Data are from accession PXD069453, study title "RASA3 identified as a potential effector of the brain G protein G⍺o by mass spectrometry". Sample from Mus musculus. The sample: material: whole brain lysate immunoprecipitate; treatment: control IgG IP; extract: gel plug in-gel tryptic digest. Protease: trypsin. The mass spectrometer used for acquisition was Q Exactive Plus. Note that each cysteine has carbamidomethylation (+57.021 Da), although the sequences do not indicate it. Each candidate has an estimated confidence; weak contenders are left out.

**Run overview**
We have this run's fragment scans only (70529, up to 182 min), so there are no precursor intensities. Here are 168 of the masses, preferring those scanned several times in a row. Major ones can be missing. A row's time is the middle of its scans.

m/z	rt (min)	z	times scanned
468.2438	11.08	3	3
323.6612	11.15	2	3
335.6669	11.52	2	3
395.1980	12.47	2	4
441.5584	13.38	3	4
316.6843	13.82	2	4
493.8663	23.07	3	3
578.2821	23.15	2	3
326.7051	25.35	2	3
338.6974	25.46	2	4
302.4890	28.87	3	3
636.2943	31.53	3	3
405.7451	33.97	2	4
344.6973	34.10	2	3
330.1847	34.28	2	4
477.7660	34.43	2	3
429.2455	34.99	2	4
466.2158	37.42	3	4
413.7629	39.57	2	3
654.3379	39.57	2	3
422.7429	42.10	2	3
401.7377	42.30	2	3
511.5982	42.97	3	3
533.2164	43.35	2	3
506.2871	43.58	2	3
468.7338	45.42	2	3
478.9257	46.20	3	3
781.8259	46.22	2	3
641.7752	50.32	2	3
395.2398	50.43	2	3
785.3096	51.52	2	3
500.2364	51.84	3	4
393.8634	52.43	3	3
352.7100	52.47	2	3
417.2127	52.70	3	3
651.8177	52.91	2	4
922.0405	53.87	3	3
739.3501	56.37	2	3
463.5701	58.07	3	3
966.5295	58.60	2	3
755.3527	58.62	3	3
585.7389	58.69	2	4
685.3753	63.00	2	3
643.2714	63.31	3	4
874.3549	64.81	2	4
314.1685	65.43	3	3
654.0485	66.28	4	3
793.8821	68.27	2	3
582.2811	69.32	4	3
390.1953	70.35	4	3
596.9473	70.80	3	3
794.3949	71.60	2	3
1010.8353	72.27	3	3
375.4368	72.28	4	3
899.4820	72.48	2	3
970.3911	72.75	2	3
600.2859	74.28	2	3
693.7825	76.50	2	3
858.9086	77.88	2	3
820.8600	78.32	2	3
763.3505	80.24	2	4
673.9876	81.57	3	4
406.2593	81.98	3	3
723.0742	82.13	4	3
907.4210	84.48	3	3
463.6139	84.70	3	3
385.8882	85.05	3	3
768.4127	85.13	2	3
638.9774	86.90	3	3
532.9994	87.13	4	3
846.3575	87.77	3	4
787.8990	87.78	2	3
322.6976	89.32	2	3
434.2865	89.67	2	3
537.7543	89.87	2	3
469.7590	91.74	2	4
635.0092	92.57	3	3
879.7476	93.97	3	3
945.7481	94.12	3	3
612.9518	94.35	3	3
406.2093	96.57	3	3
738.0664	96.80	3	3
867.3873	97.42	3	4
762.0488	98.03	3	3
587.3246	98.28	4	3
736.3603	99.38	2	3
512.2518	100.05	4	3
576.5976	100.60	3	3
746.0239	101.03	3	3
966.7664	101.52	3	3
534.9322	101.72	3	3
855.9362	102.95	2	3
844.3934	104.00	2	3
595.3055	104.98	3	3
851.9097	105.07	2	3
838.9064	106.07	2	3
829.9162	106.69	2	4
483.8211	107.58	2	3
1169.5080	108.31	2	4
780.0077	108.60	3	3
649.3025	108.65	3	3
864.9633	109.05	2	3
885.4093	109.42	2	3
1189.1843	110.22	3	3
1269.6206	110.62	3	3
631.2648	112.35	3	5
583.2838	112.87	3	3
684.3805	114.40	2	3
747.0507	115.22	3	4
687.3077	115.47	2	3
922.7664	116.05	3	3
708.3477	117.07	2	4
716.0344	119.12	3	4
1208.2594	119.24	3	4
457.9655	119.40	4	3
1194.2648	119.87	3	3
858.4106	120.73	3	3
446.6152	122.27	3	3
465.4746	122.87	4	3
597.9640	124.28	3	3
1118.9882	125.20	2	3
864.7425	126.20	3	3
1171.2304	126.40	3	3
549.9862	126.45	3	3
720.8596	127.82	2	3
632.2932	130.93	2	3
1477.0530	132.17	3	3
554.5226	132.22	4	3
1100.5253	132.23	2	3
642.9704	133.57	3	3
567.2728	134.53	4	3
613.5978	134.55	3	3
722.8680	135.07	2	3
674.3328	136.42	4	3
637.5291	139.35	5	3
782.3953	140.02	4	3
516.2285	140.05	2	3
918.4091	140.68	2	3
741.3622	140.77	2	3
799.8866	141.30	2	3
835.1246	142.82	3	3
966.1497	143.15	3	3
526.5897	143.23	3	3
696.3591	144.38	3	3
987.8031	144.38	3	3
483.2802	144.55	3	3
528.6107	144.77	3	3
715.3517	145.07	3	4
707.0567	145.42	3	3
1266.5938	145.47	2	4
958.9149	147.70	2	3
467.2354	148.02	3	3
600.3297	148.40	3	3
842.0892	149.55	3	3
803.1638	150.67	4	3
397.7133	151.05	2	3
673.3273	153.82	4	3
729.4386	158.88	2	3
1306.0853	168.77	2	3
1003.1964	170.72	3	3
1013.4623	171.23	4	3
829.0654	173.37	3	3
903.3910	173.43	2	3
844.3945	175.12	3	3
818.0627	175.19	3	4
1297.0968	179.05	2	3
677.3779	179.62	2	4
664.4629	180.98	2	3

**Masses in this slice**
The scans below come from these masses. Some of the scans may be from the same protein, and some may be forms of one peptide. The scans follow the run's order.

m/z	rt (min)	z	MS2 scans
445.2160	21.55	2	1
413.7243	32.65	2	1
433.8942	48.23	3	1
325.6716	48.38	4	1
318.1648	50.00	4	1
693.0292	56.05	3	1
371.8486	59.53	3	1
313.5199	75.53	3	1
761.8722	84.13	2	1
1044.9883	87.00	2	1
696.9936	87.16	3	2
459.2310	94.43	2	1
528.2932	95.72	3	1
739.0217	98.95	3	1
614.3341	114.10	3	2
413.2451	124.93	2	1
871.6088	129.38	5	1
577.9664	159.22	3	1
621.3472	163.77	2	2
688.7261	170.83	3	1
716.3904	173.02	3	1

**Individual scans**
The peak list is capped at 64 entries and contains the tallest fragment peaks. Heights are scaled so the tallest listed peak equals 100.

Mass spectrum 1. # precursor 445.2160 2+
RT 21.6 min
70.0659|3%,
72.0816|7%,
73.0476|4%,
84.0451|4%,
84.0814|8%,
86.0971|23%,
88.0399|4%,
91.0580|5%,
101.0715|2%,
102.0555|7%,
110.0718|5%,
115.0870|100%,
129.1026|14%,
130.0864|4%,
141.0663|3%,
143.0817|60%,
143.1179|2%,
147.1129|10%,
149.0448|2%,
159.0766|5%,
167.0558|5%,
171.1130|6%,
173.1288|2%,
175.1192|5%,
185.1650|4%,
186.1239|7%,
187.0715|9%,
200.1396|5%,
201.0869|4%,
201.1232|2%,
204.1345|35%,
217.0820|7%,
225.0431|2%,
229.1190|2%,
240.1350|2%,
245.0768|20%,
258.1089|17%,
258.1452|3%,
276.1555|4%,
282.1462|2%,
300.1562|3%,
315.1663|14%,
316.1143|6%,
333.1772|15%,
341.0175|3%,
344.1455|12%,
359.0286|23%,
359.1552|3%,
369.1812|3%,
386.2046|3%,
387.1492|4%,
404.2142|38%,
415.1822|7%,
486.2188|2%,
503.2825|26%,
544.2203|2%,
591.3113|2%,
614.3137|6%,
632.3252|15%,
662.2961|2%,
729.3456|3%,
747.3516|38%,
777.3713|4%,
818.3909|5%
What it could be:
#1 AADEVAEGK, probability 99%
Source protein: Fumarate hydratase, mitochondrial (Fh, P97807)
Fragment matches: 115.0870 a2+, 143.0817 b2+, 404.2142 y4+, 747.3516 y7+, 204.1345 y2+, 503.2825 y5+, 245.0768 DE internal, 258.1089 b3+, 333.1772 y3+, 632.3252 y6+, 129.1026 y1-H2O+, 315.1663 y3-H2O+, 344.1455 DEV internal, 147.1129 y1+, 187.0715 AD internal, 84.0814 imm K-NH3, 415.1822 ADEV internal, 186.1239 y2-H2O+, 102.0555 imm E, 72.0816 imm V, 217.0820 DE-CO internal, 171.1130 VA internal, 614.3137 y6-H2O+, 316.1143 ADE internal, 818.3909 y8+, 159.0766 AD-CO internal, 387.1492 b4+, 201.0869 AE internal, 88.0399 imm D, 84.0451 imm E-H2O, 130.0864 y1-NH3+, 300.1562 EVA internal, 729.3456 y7-H2O+, 359.1552 a4+, 386.2046 y4-H2O+, 143.1179 VA-CO internal, 201.1232 EV-CO internal, 229.1190 EV internal, 282.1462 EVA-H2O internal, 486.2188 b5+

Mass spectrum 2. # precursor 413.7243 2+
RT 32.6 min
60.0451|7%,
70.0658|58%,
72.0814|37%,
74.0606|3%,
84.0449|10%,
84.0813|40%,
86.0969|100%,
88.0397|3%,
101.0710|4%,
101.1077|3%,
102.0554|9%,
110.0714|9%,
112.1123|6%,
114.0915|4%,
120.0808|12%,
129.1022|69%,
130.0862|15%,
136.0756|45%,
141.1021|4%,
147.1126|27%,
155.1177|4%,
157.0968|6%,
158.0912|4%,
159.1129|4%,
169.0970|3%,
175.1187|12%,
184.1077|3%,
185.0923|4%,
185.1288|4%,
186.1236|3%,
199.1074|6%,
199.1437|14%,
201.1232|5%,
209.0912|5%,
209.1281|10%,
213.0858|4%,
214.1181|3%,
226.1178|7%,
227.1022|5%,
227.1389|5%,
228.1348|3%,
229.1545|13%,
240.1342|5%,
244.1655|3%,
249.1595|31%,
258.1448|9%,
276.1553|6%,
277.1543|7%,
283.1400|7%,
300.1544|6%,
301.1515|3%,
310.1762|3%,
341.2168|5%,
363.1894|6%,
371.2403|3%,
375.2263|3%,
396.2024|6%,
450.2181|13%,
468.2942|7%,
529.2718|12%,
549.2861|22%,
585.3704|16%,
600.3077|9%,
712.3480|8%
What it could be:
#1 LYVSSEK picked at isotope +1, probability 90%
Fragment matches: 86.0969 imm L/I, 129.1022 y1-H2O+, 136.0756 imm Y, 84.0813 imm K-NH3, 72.0814 imm V, 249.1595 a2+, 147.1126 y1+, 549.2861 y5+, 130.0862 y1-NH3+, 450.2181 y4+, 84.0449 imm E-H2O, 102.0554 imm E, 258.1448 y2-H2O+, 712.3480 y6+, 60.0451 imm S, 277.1543 b2+, 276.1553 y2+, 363.1894 y3+, 101.1077 imm K

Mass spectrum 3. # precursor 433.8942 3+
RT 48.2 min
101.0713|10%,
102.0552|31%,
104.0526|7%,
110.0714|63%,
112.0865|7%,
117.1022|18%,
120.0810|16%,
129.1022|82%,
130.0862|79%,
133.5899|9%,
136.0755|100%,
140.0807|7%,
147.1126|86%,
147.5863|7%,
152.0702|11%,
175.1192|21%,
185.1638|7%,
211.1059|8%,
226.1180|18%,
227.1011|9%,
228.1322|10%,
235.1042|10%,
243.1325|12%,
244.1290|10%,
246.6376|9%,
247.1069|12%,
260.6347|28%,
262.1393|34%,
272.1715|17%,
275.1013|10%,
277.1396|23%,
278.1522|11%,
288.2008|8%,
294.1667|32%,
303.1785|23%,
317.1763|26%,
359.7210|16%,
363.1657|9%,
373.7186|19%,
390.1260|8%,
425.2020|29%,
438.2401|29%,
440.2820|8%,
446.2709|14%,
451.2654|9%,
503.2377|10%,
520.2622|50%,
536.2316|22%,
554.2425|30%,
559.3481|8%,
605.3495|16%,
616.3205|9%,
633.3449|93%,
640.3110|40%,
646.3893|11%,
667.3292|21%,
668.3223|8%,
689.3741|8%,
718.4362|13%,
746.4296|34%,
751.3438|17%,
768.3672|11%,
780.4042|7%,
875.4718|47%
What it could be:
#1 HRPELIEYDK, probability 99%
Source protein: Alpha-actinin-4 (Actn4, P57780)
Fragment matches: 136.0755 imm Y, 633.3449 b5+, 147.1126 y1+, 129.1022 y1-H2O+, 130.0862 y1-NH3+, 110.0714 imm H, 520.2622 b4+, 875.4718 b7+, 746.4296 b6+, 262.1393 y2+, 294.1667 b2+, 102.0552 imm E, 554.2425 y4+, 425.2020 y3+, 438.2401 b7++, 260.6347 b4++, 317.1763 b5++, 277.1396 b2-NH3+, 536.2316 y4-H2O+, 667.3292 y5+, 373.7186 b6++, 605.3495 a5+, 718.4362 a6+, 243.1325 EL internal, 244.1290 y2-H2O+, 503.2377 b4-NH3+, 616.3205 b5-NH3+, 227.1011 PE internal, 147.5863 b2++, 112.0865 imm R-NH3

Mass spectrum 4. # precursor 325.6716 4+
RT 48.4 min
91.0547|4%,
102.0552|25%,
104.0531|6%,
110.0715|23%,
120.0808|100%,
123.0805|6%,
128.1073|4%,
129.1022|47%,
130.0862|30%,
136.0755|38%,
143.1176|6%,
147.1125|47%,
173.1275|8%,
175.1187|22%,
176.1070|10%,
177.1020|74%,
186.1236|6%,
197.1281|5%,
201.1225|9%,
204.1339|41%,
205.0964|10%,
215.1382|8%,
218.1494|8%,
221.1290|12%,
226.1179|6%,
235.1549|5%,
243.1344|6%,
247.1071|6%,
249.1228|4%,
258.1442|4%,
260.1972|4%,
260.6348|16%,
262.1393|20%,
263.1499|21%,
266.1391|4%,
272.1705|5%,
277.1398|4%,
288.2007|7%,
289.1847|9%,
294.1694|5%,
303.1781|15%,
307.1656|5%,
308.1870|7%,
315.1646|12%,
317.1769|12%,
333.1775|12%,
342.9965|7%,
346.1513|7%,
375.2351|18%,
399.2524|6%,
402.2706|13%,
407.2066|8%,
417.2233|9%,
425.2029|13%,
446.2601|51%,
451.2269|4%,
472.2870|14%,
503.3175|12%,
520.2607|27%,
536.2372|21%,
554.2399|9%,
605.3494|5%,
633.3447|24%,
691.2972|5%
The same neutral mass as scan 3, in a different charge state and at about the same time. Shared peaks include scan 3's b4+, b4++, b5+, b5++, y1+, y2+, y3+ and y4+.
What it could be:
#1 HRPELIEYDK, probability 99%
Source protein: Alpha-actinin-4 (Actn4, P57780)
Fragment matches: 147.1125 y1+, 129.1022 y1-H2O+, 136.0755 imm Y, 130.0862 y1-NH3+, 520.2607 b4+, 102.0552 imm E, 633.3447 b5+, 110.0715 imm H, 536.2372 y4-H2O+, 262.1393 y2+, 260.6348 b4++, 425.2029 y3+, 317.1769 b5++, 554.2399 y4+, 605.3494 a5+, 294.1694 b2+, 277.1398 b2-NH3+

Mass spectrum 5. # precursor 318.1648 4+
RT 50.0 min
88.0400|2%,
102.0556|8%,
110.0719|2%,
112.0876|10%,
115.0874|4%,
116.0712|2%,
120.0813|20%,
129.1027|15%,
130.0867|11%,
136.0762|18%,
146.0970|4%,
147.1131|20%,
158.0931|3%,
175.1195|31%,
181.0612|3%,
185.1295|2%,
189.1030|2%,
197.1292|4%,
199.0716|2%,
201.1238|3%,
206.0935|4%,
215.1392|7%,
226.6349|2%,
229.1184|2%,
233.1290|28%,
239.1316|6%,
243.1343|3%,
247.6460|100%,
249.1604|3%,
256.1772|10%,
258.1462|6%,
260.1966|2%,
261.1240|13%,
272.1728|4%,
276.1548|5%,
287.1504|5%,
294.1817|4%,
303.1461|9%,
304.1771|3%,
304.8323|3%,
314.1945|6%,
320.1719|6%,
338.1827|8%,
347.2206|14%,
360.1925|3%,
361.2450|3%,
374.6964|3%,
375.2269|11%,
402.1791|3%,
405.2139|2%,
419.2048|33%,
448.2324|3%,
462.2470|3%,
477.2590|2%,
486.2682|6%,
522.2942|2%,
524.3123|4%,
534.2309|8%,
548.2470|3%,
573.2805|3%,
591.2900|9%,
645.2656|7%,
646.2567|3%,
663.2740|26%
What it could be:
#1 LEDFRDYRR, probability 80%
Source protein: Alpha-actinin-4 (Actn4, P57780) (or a close relative), if the peptide is right
Fragment matches: 247.6460 y3++, 419.2048 DFR internal, 175.1195 y1+, 120.0813 imm F, 136.0762 imm Y, 112.0876 imm R-NH3, 591.2900 y4-H2O+, 102.0556 imm E, 534.2309 DFRD internal, 215.1392 a2+, 314.1945 y2-NH3+, 239.1316 y3-NH3++, 548.2470 EDFR internal, 448.2324 y6-NH3++, 304.8323 y6+++, 374.6964 y5-NH3++, 158.0931 y1-NH3+, 243.1343 b2+, 477.2590 y3-NH3+, 88.0400 imm D

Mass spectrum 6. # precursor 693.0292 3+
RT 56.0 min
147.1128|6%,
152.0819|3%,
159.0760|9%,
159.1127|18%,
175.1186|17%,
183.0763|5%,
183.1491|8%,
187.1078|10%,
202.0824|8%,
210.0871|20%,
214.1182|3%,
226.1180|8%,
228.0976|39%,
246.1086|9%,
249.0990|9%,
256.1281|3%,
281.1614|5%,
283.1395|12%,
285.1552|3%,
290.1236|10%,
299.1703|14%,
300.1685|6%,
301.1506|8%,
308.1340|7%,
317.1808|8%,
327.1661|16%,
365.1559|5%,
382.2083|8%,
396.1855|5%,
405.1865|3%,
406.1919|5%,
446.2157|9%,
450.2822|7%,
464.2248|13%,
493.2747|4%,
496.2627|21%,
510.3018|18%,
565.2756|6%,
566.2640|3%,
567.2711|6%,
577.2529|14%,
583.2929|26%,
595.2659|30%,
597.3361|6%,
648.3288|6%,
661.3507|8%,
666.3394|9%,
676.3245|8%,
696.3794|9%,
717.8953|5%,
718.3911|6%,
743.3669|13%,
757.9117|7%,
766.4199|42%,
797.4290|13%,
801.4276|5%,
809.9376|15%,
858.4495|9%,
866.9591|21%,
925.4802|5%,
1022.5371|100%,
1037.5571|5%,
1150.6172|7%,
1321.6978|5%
What it could be:
#1 ASSVNSPLGNKPQTLSPSHR, probability 99%
Source protein: Zinc finger C2HC domain-containing protein 1A (Zc2hc1a, Q8BJH1)
Fragment matches: 1022.5371 y9+, 766.4199 y14++, 228.0976 b3-H2O+, 583.2929 y5+, 866.9591 y16++, 496.2627 y4+, 159.1127 SV-CO internal, 510.3018 PLGNK internal, 175.1186 y1+, 327.1661 b4-H2O+, 809.9376 y15++, 797.4290 y7+, 283.1395 SVN-H2O internal, 187.1078 SV internal, 858.4495 y16-NH3++, 159.0760 b2+, 696.3794 y6+, 246.1086 b3+, 661.3507 y12++, 226.1180 PQ internal, 301.1506 SVN internal, 382.2083 PLGN internal, 202.0824 NS internal, 757.9117 y14-NH3++, 300.1685 GNK internal, 718.3911 y13++ isotope, 925.4802 y8+, 1321.6978 y12+, 717.8953 y13++, 801.4276 y15-NH3++, 214.1182 VN internal, 566.2640 y5-NH3+, 285.1552 LGN internal

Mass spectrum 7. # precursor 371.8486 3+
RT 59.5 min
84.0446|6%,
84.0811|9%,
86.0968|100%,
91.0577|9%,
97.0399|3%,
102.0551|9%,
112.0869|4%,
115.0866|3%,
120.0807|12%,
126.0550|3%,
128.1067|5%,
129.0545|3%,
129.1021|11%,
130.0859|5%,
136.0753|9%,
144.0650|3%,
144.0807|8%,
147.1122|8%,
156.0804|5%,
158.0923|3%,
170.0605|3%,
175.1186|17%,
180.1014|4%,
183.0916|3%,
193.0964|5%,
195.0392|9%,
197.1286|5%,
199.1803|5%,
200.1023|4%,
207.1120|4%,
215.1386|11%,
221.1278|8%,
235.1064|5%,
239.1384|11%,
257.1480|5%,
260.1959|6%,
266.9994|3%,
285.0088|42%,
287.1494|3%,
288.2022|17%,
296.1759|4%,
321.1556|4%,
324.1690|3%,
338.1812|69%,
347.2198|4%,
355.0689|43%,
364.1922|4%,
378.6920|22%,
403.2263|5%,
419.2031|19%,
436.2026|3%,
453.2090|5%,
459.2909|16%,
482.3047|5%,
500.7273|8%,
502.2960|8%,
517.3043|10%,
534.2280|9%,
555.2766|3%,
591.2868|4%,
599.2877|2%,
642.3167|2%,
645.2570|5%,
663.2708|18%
What it could be:
#1 LEDFRDYR, probability 99%
Source protein: Alpha-actinin-4 (Actn4, P57780) (or a close relative)
Fragment matches: 86.0968 imm L/I, 338.1812 y2+, 378.6920 y5++, 419.2031 DFR internal, 175.1186 y1+, 120.0807 imm F, 215.1386 a2+, 136.0753 imm Y, 534.2280 DFRD internal, 102.0551 imm E, 500.7273 y7++, 84.0446 imm E-H2O, 453.2090 y3+, 321.1556 y2-NH3+, 112.0869 imm R-NH3, 436.2026 y6++, 158.0923 y1-NH3+

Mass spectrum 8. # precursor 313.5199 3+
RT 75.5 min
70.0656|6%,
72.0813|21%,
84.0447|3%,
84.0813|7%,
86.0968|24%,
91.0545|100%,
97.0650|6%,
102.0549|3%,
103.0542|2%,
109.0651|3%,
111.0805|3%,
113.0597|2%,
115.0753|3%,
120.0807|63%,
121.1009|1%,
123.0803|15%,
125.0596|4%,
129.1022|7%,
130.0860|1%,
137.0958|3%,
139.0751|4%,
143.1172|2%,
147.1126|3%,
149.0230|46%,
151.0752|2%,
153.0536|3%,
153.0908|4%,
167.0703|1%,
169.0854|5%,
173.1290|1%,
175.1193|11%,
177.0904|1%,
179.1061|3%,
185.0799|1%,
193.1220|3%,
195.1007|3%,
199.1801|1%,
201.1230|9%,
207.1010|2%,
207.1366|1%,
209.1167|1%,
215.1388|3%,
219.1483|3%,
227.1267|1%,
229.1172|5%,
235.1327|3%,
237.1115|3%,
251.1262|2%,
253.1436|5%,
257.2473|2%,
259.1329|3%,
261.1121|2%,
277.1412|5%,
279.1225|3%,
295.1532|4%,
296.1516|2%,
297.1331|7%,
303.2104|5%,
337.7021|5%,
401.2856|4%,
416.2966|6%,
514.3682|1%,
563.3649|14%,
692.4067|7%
What it could be:
#1 FVEFLKR, probability 98%
Source protein: Importin subunit alpha-5 (Kpna1, Q60960) (or a close relative)
Fragment matches: 120.0807 imm F, 86.0968 imm L/I, 72.0813 imm V, 563.3649 y4+, 175.1193 y1+, 692.4067 y5+, 84.0813 imm K-NH3, 416.2966 y3+, 337.7021 y5-H2O++, 303.2104 y2+, 219.1483 a2+, 102.0549 imm E, 84.0447 imm E-H2O

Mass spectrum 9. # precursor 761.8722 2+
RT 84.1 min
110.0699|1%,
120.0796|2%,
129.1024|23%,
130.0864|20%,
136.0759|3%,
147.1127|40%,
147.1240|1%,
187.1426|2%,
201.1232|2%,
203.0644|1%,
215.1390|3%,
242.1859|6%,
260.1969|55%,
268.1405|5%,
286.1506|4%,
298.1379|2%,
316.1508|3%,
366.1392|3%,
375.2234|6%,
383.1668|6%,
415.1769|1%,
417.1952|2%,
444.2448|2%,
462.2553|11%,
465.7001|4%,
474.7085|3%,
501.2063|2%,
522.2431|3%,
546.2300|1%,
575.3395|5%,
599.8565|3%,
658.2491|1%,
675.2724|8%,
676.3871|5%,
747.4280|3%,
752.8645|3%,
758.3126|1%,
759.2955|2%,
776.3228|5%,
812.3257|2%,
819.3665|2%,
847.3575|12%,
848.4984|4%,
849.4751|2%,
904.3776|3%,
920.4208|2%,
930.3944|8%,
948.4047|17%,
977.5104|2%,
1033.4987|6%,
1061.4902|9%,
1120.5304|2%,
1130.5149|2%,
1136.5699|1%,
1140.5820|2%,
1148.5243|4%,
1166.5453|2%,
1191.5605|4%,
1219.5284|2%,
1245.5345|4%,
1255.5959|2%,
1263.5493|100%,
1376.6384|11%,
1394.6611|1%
What it could be:
#1 [Gln->pyro-Glu]-QRDYETATLSDIK, probability 99%
Source protein: Alpha-actinin-4 (Actn4, P57780)
Fragment matches: 1263.5493 b11+, 260.1969 y2+, 147.1127 y1+, 129.1024 y1-H2O+, 130.0864 y1-NH3+, 948.4047 b8+, 847.3575 b7+, 462.2553 y4+, 1376.6384 b12+, 1061.4902 b9+, 930.3944 b8-H2O+, 675.2724 b5+, 383.1668 b3+, 375.2234 y3+, 242.1859 y2-H2O+, 1033.4987 a9+, 776.3228 b6+, 575.3395 y5+, 676.3871 y6+, 268.1405 b2+, 1148.5243 b10+, 465.7001 b8-H2O++, 1245.5345 b11-H2O+, 474.7085 b8++, 752.8645 parent-H2O++, 136.0759 imm Y, 522.2431 b9-H2O++, 215.1390 TL internal, 747.4280 y7+, 316.1508 LSD internal, 366.1392 b3-NH3+, 201.1232 LS internal, 1140.5820 y10+, 1120.5304 a10+, 1130.5149 b10-H2O+, 187.1426 TL-CO internal, 819.3665 a7+, 417.1952 TLSD internal, 444.2448 y4-H2O+, 298.1379 LSD-H2O internal, 759.2955 b6-NH3+, 1255.5959 y11+, 977.5104 y9+, 758.3126 b6-H2O+, 203.0644 SD internal, 658.2491 b5-NH3+, 415.1769 b7-H2O++, 546.2300 b4+

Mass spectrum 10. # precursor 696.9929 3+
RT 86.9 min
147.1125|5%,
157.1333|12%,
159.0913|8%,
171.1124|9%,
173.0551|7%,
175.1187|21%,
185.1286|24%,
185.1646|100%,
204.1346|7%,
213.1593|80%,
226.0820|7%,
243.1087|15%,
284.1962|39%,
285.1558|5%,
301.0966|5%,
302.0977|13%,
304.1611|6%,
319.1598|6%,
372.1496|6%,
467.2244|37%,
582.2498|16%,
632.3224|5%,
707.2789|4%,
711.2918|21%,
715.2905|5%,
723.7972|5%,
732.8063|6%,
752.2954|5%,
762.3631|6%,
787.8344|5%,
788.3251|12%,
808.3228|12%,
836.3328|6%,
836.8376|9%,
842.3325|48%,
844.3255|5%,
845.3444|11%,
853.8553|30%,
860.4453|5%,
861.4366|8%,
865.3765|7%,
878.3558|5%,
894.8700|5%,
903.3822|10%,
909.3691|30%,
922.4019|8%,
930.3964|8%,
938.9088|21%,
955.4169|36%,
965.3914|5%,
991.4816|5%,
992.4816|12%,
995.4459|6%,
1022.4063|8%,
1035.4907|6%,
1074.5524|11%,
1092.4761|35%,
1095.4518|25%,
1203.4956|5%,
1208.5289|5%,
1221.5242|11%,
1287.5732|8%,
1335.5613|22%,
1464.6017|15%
What it could be:
#1 VLAVNQENEHLMEDYER, probability 99%
Source protein: Alpha-actinin-4 (Actn4, P57780)
Fragment matches: 185.1646 a2+, 213.1593 b2+, 842.3325 y6+, 284.1962 b3+, 467.2244 y3+, 955.4169 y7+, 1092.4761 y8+, 853.8553 y13++, 185.1286 LA internal, 1335.5613 y10+, 175.1187 y1+, 711.2918 y5+, 938.9088 y15++, 582.2498 y4+, 243.1087 NQ internal, 1464.6017 y11+, 157.1333 LA-CO internal, 788.3251 y12-NH3++, 845.3444 y13-NH3++, 1221.5242 y9+, 903.3822 y14++, 171.1124 AV internal, 930.3964 y15-NH3++, 372.1496 NQE internal, 995.4459 y16++, 304.1611 y2+, 732.8063 y11++, 787.8344 y12-H2O++, 894.8700 y14-NH3++, 285.1558 AVN internal, 723.7972 y11-H2O++

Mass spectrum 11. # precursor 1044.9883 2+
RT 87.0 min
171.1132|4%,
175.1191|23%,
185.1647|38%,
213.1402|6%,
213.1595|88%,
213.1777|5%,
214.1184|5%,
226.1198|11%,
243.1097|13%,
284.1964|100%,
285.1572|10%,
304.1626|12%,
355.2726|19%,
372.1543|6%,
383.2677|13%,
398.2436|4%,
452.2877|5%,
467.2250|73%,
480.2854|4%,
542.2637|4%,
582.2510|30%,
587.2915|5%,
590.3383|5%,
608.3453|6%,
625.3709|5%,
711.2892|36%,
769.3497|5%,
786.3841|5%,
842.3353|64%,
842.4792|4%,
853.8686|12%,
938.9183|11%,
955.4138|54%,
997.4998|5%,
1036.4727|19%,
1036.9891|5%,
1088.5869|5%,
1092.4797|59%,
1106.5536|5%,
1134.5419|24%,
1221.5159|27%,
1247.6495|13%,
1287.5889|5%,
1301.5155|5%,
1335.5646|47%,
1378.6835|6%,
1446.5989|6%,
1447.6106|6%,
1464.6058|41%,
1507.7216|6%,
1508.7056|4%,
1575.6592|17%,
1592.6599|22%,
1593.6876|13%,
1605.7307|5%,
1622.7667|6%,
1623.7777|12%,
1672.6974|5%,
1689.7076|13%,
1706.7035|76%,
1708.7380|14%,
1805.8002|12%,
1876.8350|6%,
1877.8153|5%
The same neutral mass as scan 10, in a different charge state and at about the same time. Recurring here: that scan's y6+, y7+, y8+, y9+, y10+, y11+, y13++ and y15++.
What it could be:
#1 VLAVNQENEHLMEDYER, probability 99%
Source protein: Alpha-actinin-4 (Actn4, P57780)
Fragment matches: 284.1964 b3+, 213.1595 b2+, 1706.7035 y13+, 467.2250 y3+, 842.3353 y6+, 1092.4797 y8+, 955.4138 y7+, 1335.5646 y10+, 1464.6058 y11+, 185.1647 a2+, 711.2892 y5+, 582.2510 y4+, 1221.5159 y9+, 1134.5419 b10+, 175.1191 y1+, 1592.6599 y12+, 1036.4727 parent-NH3++, 355.2726 a4+, 1575.6592 y12-NH3+, 1689.7076 y13-NH3+, 383.2677 b4+, 1247.6495 b11+, 243.1097 NQ internal, 1805.8002 y14+, 304.1626 y2+, 853.8686 y13++, 938.9183 y15++, 285.1572 AVN internal, 608.3453 b6-NH3+, 1447.6106 y11-H2O+ isotope, 1378.6835 b12+, 372.1543 NQE internal, 1622.7667 b14+, 1446.5989 y11-H2O+, 1507.7216 b13+, 1876.8350 y15+, 1605.7307 b14-NH3+, 1106.5536 a10+, 997.4998 b9+, 625.3709 b6+, 214.1184 VN internal, 480.2854 b5-NH3+, 171.1132 AV internal

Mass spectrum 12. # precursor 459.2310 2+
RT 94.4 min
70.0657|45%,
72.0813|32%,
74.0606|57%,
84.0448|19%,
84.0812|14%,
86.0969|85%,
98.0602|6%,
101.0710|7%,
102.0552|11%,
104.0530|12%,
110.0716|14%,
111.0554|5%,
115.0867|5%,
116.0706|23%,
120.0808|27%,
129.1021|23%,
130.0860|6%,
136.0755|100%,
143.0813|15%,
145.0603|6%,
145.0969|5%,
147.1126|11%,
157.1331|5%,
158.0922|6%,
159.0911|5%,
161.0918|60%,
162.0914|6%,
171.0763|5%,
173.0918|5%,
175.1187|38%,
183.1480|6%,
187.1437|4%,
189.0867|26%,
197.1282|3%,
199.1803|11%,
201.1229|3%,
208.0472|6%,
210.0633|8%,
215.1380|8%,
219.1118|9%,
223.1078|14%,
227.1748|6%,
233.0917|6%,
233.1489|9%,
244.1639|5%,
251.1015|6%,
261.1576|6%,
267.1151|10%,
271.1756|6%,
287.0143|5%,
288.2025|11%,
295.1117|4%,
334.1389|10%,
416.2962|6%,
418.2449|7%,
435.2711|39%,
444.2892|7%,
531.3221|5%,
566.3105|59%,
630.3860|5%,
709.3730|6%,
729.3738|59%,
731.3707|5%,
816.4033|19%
What it could be:
#1 TSYMFLR, probability 99%
Source protein: [Pyruvate dehydrogenase (acetyl-transferring)] kinase isozyme 3, mitochondrial (Pdk3, Q922H2)
Fragment matches: 136.0755 imm Y, 86.0969 imm L/I, 161.0918 a2+, 729.3738 y5+, 566.3105 y4+, 74.0606 a1+, 435.2711 y3+, 175.1187 y1+, 120.0808 imm F, 189.0867 b2+, 816.4033 y6+, 223.1078 SY-CO internal, 104.0530 imm M, 288.2025 y2+, 334.1389 b3-H2O+, 267.1151 YM-CO internal, 418.2449 y3-NH3+, 233.0917 SY-H2O internal, 261.1576 FL internal, 271.1756 y2-NH3+, 158.0922 y1-NH3+, 251.1015 SY internal, 171.0763 b2-H2O+, 295.1117 YM internal

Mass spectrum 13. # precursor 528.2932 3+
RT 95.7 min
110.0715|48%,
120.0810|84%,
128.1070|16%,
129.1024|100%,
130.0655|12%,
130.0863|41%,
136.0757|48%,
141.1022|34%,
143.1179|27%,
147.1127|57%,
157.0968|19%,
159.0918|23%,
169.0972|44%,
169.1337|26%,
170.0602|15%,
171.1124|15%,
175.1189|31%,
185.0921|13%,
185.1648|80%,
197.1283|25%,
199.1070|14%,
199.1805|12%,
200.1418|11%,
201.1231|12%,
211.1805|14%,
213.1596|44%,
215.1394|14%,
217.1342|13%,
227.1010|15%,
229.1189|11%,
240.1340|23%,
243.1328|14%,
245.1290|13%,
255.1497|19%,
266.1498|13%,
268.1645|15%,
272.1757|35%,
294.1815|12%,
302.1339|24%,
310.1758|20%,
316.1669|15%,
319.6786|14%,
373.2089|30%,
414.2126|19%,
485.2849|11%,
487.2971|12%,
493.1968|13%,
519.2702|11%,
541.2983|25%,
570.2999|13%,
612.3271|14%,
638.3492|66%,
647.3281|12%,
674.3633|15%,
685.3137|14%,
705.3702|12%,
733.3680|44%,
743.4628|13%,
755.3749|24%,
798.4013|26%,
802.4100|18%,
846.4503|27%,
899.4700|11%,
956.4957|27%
What it could be:
#1 YLHVGYIVPPAPEK, probability 90%
Fragment matches: 129.1024 y1-H2O+, 638.3492 y6+, 147.1127 y1+, 110.0715 imm H, 136.0757 imm Y, 733.3680 b6+, 130.0863 y1-NH3+, 373.2089 y3+, 846.4503 b7+, 541.2983 y5+, 414.2126 b3+, 319.6786 y6++, 570.2999 b5+, 266.1498 PPA internal, 705.3702 a6+, 294.1815 VPP internal

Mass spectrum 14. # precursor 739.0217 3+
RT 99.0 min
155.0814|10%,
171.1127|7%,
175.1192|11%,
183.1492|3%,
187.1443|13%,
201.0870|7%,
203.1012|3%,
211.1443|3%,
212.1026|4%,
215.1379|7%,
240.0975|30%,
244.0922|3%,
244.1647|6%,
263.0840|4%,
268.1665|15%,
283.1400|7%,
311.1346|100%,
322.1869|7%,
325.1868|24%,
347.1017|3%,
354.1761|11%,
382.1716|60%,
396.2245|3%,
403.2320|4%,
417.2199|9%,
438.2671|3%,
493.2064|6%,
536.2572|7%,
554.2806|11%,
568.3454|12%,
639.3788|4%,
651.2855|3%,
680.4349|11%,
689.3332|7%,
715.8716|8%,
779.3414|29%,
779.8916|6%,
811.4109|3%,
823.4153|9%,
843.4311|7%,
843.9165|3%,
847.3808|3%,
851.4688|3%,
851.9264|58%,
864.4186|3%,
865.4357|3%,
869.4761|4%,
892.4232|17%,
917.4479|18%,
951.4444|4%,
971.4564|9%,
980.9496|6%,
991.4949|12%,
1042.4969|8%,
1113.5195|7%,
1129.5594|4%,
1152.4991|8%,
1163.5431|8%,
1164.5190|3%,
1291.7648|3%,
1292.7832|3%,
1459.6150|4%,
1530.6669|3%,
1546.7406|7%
What it could be:
#1 [Gln->pyro-Glu]-QQAAMGSQGNLSAEVEQATRR, probability 90%
Source protein: V-type proton ATPase subunit G 2 (Atp6v1g2, Q9WTT4)
Fragment matches: 311.1346 b3+, 382.1716 b4+, 851.9264 y16++, 240.0975 b2+, 917.4479 y17++, 175.1192 y1+, 354.1761 a4+, 823.4153 y15++, 715.8716 y13++, 283.1400 a3+, 201.0870 AE internal, 212.1026 a2+, 1129.5594 y10-NH3+

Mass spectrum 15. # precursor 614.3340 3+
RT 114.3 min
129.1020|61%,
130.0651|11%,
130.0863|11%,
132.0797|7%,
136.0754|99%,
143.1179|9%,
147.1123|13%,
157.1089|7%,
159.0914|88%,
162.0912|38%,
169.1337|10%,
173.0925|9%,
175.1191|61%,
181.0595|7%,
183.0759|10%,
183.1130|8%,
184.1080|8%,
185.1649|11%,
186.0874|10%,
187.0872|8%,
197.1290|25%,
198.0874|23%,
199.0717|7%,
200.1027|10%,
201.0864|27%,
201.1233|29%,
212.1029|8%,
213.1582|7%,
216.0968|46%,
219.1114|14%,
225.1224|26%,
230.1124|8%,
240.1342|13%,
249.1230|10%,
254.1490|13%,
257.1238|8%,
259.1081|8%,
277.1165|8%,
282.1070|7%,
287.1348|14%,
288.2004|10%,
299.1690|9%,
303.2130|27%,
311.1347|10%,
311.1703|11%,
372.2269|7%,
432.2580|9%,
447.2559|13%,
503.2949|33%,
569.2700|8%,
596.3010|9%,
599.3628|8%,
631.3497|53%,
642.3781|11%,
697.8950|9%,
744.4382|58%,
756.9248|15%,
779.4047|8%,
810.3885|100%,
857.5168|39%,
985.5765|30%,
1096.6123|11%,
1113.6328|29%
What it could be:
#1 [Acetyl]-ASQTQGIQQLLQAEKR, probability 99%
Source protein: V-type proton ATPase subunit G 2 (Atp6v1g2, Q9WTT4)
Fragment matches: 175.1191 y1+, 744.4382 y6+, 631.3497 y5+, 857.5168 y7+, 503.2949 y4+, 985.5765 y8+, 1113.6328 y9+, 201.0864 b2+, 303.2130 y2+, 756.9248 y13++, 287.1348 TQG internal, 1096.6123 y9-NH3+, 642.3781 y11++, 183.0759 b2-H2O+, 311.1347 b3-H2O+, 299.1690 QGI internal, 697.8950 y12-NH3++, 173.0925 a2+, 432.2580 y3+, 157.1089 y1-H2O+

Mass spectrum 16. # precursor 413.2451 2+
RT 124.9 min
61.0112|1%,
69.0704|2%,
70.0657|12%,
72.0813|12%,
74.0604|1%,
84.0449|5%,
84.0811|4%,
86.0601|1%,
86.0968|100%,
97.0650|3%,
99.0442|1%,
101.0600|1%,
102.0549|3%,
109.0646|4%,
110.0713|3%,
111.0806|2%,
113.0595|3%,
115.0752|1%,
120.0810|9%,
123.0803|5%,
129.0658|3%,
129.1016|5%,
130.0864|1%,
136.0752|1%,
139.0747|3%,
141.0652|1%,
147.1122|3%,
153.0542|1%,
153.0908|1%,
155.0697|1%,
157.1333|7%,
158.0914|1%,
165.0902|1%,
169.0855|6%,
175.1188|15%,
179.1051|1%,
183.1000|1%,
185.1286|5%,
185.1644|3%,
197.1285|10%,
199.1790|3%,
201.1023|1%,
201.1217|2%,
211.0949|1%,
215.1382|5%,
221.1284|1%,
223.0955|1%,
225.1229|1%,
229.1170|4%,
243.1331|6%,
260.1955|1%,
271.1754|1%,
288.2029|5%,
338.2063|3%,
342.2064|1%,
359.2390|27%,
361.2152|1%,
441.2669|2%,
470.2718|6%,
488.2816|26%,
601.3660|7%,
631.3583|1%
What it could be:
#1 [Gln->pyro-Glu]-QILEALR, probability 99%
Source protein: Peripheral plasma membrane protein CASK (Cask, O70589)
Fragment matches: 86.0968 imm L/I, 359.2390 y3+, 488.2816 y4+, 175.1188 y1+, 197.1285 a2+, 157.1333 AL-CO internal, 601.3660 y5+, 243.1331 LE internal, 470.2718 y4-H2O+, 84.0449 a1+, 288.2029 y2+, 185.1286 AL internal, 215.1382 LE-CO internal, 102.0549 imm E, 338.2063 b3+, 271.1754 y2-NH3+, 158.0914 y1-NH3+, 225.1229 b2+

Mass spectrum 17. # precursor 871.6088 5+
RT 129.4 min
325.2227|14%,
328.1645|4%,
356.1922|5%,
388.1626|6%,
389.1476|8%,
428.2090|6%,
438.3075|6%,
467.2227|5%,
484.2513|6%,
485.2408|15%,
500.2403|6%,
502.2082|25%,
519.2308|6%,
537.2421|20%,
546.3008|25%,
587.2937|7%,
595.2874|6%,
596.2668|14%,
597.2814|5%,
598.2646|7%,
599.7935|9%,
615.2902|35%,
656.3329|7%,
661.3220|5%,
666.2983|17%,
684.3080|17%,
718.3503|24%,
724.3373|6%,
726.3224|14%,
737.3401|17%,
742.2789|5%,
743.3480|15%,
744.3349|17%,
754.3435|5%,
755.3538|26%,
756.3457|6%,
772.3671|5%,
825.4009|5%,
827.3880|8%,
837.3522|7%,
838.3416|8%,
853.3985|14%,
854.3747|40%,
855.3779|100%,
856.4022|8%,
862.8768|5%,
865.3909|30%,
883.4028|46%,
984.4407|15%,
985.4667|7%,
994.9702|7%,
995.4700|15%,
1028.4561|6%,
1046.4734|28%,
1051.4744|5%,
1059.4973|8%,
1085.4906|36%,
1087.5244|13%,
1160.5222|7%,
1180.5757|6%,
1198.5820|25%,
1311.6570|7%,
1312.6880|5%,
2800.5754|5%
What it could be:
#1 EGAAHAFAQYNM[Oxidation]DQFTPVKIEGYDDQVLITEHGDLGNSR picked at isotope +1, probability 85%
Source protein: F-actin-capping protein subunit alpha-1 (Capza1, P47753)
Fragment matches: 883.4028 b9+, 1085.4906 y10+, 865.3909 b9-H2O+, 1046.4734 b10+, 755.3538 b8+, 546.3008 y5+, 1198.5820 y11+, 718.3503 y7+, 537.2421 b6+, 737.3401 b8-H2O+, 666.2983 b7-H2O+, 684.3080 b7+, 984.4407 y9+, 995.4700 y18++ isotope, 325.2227 PVK internal, 599.7935 y11++, 1059.4973 y19++, 656.3329 y12++, 1160.5222 b11+, 1311.6570 y12+, 994.9702 y18++, 428.2090 y8++, 1180.5757 y11-H2O+, 1028.4561 b10-H2O+, 438.3075 PVKI internal, 519.2308 b6-H2O+, 661.3220 y6+

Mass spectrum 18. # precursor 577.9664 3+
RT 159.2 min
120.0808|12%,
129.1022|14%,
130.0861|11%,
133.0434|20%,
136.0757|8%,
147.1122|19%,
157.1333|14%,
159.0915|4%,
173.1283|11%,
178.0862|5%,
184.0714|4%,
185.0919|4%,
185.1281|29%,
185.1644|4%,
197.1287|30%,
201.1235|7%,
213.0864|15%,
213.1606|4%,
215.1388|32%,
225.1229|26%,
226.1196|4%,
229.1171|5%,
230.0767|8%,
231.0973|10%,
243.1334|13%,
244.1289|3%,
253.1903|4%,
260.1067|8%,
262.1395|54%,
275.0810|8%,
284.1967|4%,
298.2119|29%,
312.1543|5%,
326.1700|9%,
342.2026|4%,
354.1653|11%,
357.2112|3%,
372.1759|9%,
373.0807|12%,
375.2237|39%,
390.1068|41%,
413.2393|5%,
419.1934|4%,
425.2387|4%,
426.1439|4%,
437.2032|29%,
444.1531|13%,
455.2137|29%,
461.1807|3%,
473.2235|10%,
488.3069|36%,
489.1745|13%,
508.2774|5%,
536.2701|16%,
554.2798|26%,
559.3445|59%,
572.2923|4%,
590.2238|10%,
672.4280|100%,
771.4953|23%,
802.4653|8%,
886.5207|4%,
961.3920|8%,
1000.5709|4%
What it could be:
#1 ELETVCNDVLALLDK, probability 99%
Source protein: 14-3-3 protein eta (Ywhah, P68510)
Fragment matches: 672.4280 y6+, 559.3445 y5+, 262.1395 y2+, 390.1068 CND internal, 375.2237 y3+, 488.3069 y4+, 215.1388 a2+, 185.1281 LA internal, 455.2137 b4-H2O+, 298.2119 LAL internal, 554.2798 b5-H2O+, 225.1229 b2-H2O+, 771.4953 y7+, 133.0434 imm C(cam), 147.1122 y1+, 213.0864 ET-H2O internal, 157.1333 LA-CO internal, 129.1022 y1-H2O+, 243.1334 b2+, 489.1745 VCND internal, 173.1283 TV-CO internal, 130.0861 y1-NH3+, 354.1653 b3-H2O+, 473.2235 b4+, 231.0973 ET internal, 372.1759 b3+, 961.3920 b8+, 260.1067 VC internal, 230.0767 ND internal, 275.0810 CN internal, 201.1235 TV internal, 413.2393 ALLD internal, 229.1171 LD internal, 284.1967 VLA internal, 342.2026 LLD internal, 886.5207 y8+, 213.1606 VL internal, 185.1644 VL-CO internal, 1000.5709 y9+, 572.2923 b5+, 244.1289 y2-H2O+, 357.2112 y3-H2O+

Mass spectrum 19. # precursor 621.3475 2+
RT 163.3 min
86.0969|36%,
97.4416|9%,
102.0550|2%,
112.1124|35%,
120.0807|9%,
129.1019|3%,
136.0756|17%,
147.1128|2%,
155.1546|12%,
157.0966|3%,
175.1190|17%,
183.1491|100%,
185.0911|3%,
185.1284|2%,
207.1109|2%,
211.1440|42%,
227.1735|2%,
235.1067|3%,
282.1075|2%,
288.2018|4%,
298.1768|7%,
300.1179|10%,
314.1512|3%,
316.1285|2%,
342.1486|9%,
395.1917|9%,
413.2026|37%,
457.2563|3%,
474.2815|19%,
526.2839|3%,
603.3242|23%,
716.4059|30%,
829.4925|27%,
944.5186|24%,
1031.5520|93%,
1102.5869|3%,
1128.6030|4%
What it could be:
#1 [Delta:H(2)C(2)]-LASDLLEWIR, probability 85%
Source protein: Alpha-actinin-4 (Actn4, P57780) (or a close relative)
Fragment matches: 183.1491 a2+, 1031.5520 y8+, 211.1440 b2+, 413.2026 b4+, 86.0969 imm L/I, 112.1124 a1+, 716.4059 y5+, 829.4925 y6+, 944.5186 y7+, 603.3242 y4+, 474.2815 y3+, 175.1190 y1+, 395.1917 b4-H2O+, 298.1768 b3+, 288.2018 y2+, 1102.5869 y9+, 457.2563 y3-NH3+, 526.2839 b5+, 227.1735 LL internal, 102.0550 imm E, 316.1285 EW internal

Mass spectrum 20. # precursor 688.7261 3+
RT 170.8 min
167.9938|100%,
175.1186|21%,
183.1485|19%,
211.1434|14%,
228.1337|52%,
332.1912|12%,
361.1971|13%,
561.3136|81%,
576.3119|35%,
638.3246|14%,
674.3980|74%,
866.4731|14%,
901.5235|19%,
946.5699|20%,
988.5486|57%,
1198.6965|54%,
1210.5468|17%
What it could be:
#1 GGILGGGSGPLPLSNLLSIWR, probability 90%
Source protein: Ankyrin repeat and sterile alpha motif domain-containing protein 1B (Anks1b, Q8BIZ1)
Fragment matches: 561.3136 y4+, 674.3980 y5+, 988.5486 y8+, 1198.6965 y10+, 228.1337 b3+, 175.1186 y1+, 901.5235 y7+, 183.1485 PL-CO internal, 211.1434 PL internal, 866.4731 b11+, 638.3246 b9-H2O+, 361.1971 y2+

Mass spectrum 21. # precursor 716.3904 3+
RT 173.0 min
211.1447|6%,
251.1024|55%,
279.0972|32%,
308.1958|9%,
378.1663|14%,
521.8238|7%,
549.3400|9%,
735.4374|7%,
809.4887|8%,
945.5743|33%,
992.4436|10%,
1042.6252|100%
What it could be:
#1 DYVLNCNILPPLLQLFSK, probability 90%
Source protein: Importin subunit alpha-5 (Kpna1, Q60960)
Fragment matches: 1042.6252 y9+, 251.1024 a2+, 945.5743 y8+, 279.0972 b2+, 378.1663 b3+, 992.4436 b8+, 549.3400 PPLLQ internal, 308.1958 LPP internal, 735.4374 y6+, 211.1447 LP internal

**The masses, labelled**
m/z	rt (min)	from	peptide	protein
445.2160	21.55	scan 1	AADEVAEGK	Fh
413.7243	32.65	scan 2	LYVSSEK picked at isotope +1	-
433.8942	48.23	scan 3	HRPELIEYDK	Actn4
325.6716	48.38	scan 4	HRPELIEYDK	Actn4
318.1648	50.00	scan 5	LEDFRDYRR (uncertain)	Actn4 (or a close relative), if the peptide is right
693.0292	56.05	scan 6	ASSVNSPLGNKPQTLSPSHR	Zc2hc1a
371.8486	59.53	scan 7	LEDFRDYR	Actn4 (or a close relative)
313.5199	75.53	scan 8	FVEFLKR	Kpna1 (or a close relative)
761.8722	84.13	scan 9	[Gln->pyro-Glu]-QRDYETATLSDIK	Actn4
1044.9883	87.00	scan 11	VLAVNQENEHLMEDYER	Actn4
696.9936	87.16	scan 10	VLAVNQENEHLMEDYER	Actn4
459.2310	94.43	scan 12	TSYMFLR	Pdk3
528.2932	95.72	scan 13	YLHVGYIVPPAPEK	-
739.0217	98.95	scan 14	[Gln->pyro-Glu]-QQAAMGSQGNLSAEVEQATRR	Atp6v1g2
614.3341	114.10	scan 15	[Acetyl]-ASQTQGIQQLLQAEKR	Atp6v1g2
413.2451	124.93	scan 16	[Gln->pyro-Glu]-QILEALR	Cask
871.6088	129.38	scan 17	EGAAHAFAQYNM[Oxidation]DQFTPVKIEGYDDQVLITEHGDLGNSR picked at isotope +1	Capza1
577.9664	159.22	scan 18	ELETVCNDVLALLDK	Ywhah
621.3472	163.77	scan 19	[Delta:H(2)C(2)]-LASDLLEWIR	Actn4 (or a close relative)
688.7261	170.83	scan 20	GGILGGGSGPLPLSNLLSIWR	Anks1b
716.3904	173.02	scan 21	DYVLNCNILPPLLQLFSK	Kpna1

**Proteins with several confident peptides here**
- Scans 3, 4, 7, 9, 10, 11 and 19: 5 peptides of Alpha-actinin-4 (Actn4, P57780). These scans cover residues 206-215, 285-311, 333-340 and 439-451 of its 912 residues. 2 of the peptides could also come from a close relative. Scan 5 may belong here too.
- Scans 8 and 21: 2 peptides of Importin subunit alpha-5 (Kpna1, Q60960). These scans cover residues 131-137 and 205-222 of its 538 residues. 1 of the peptides could also come from a close relative.
- Scans 14 and 15: 2 peptides of V-type proton ATPase subunit G 2 (Atp6v1g2, Q9WTT4). These scans cover residues 2-17 and 59-79 of its 118 residues.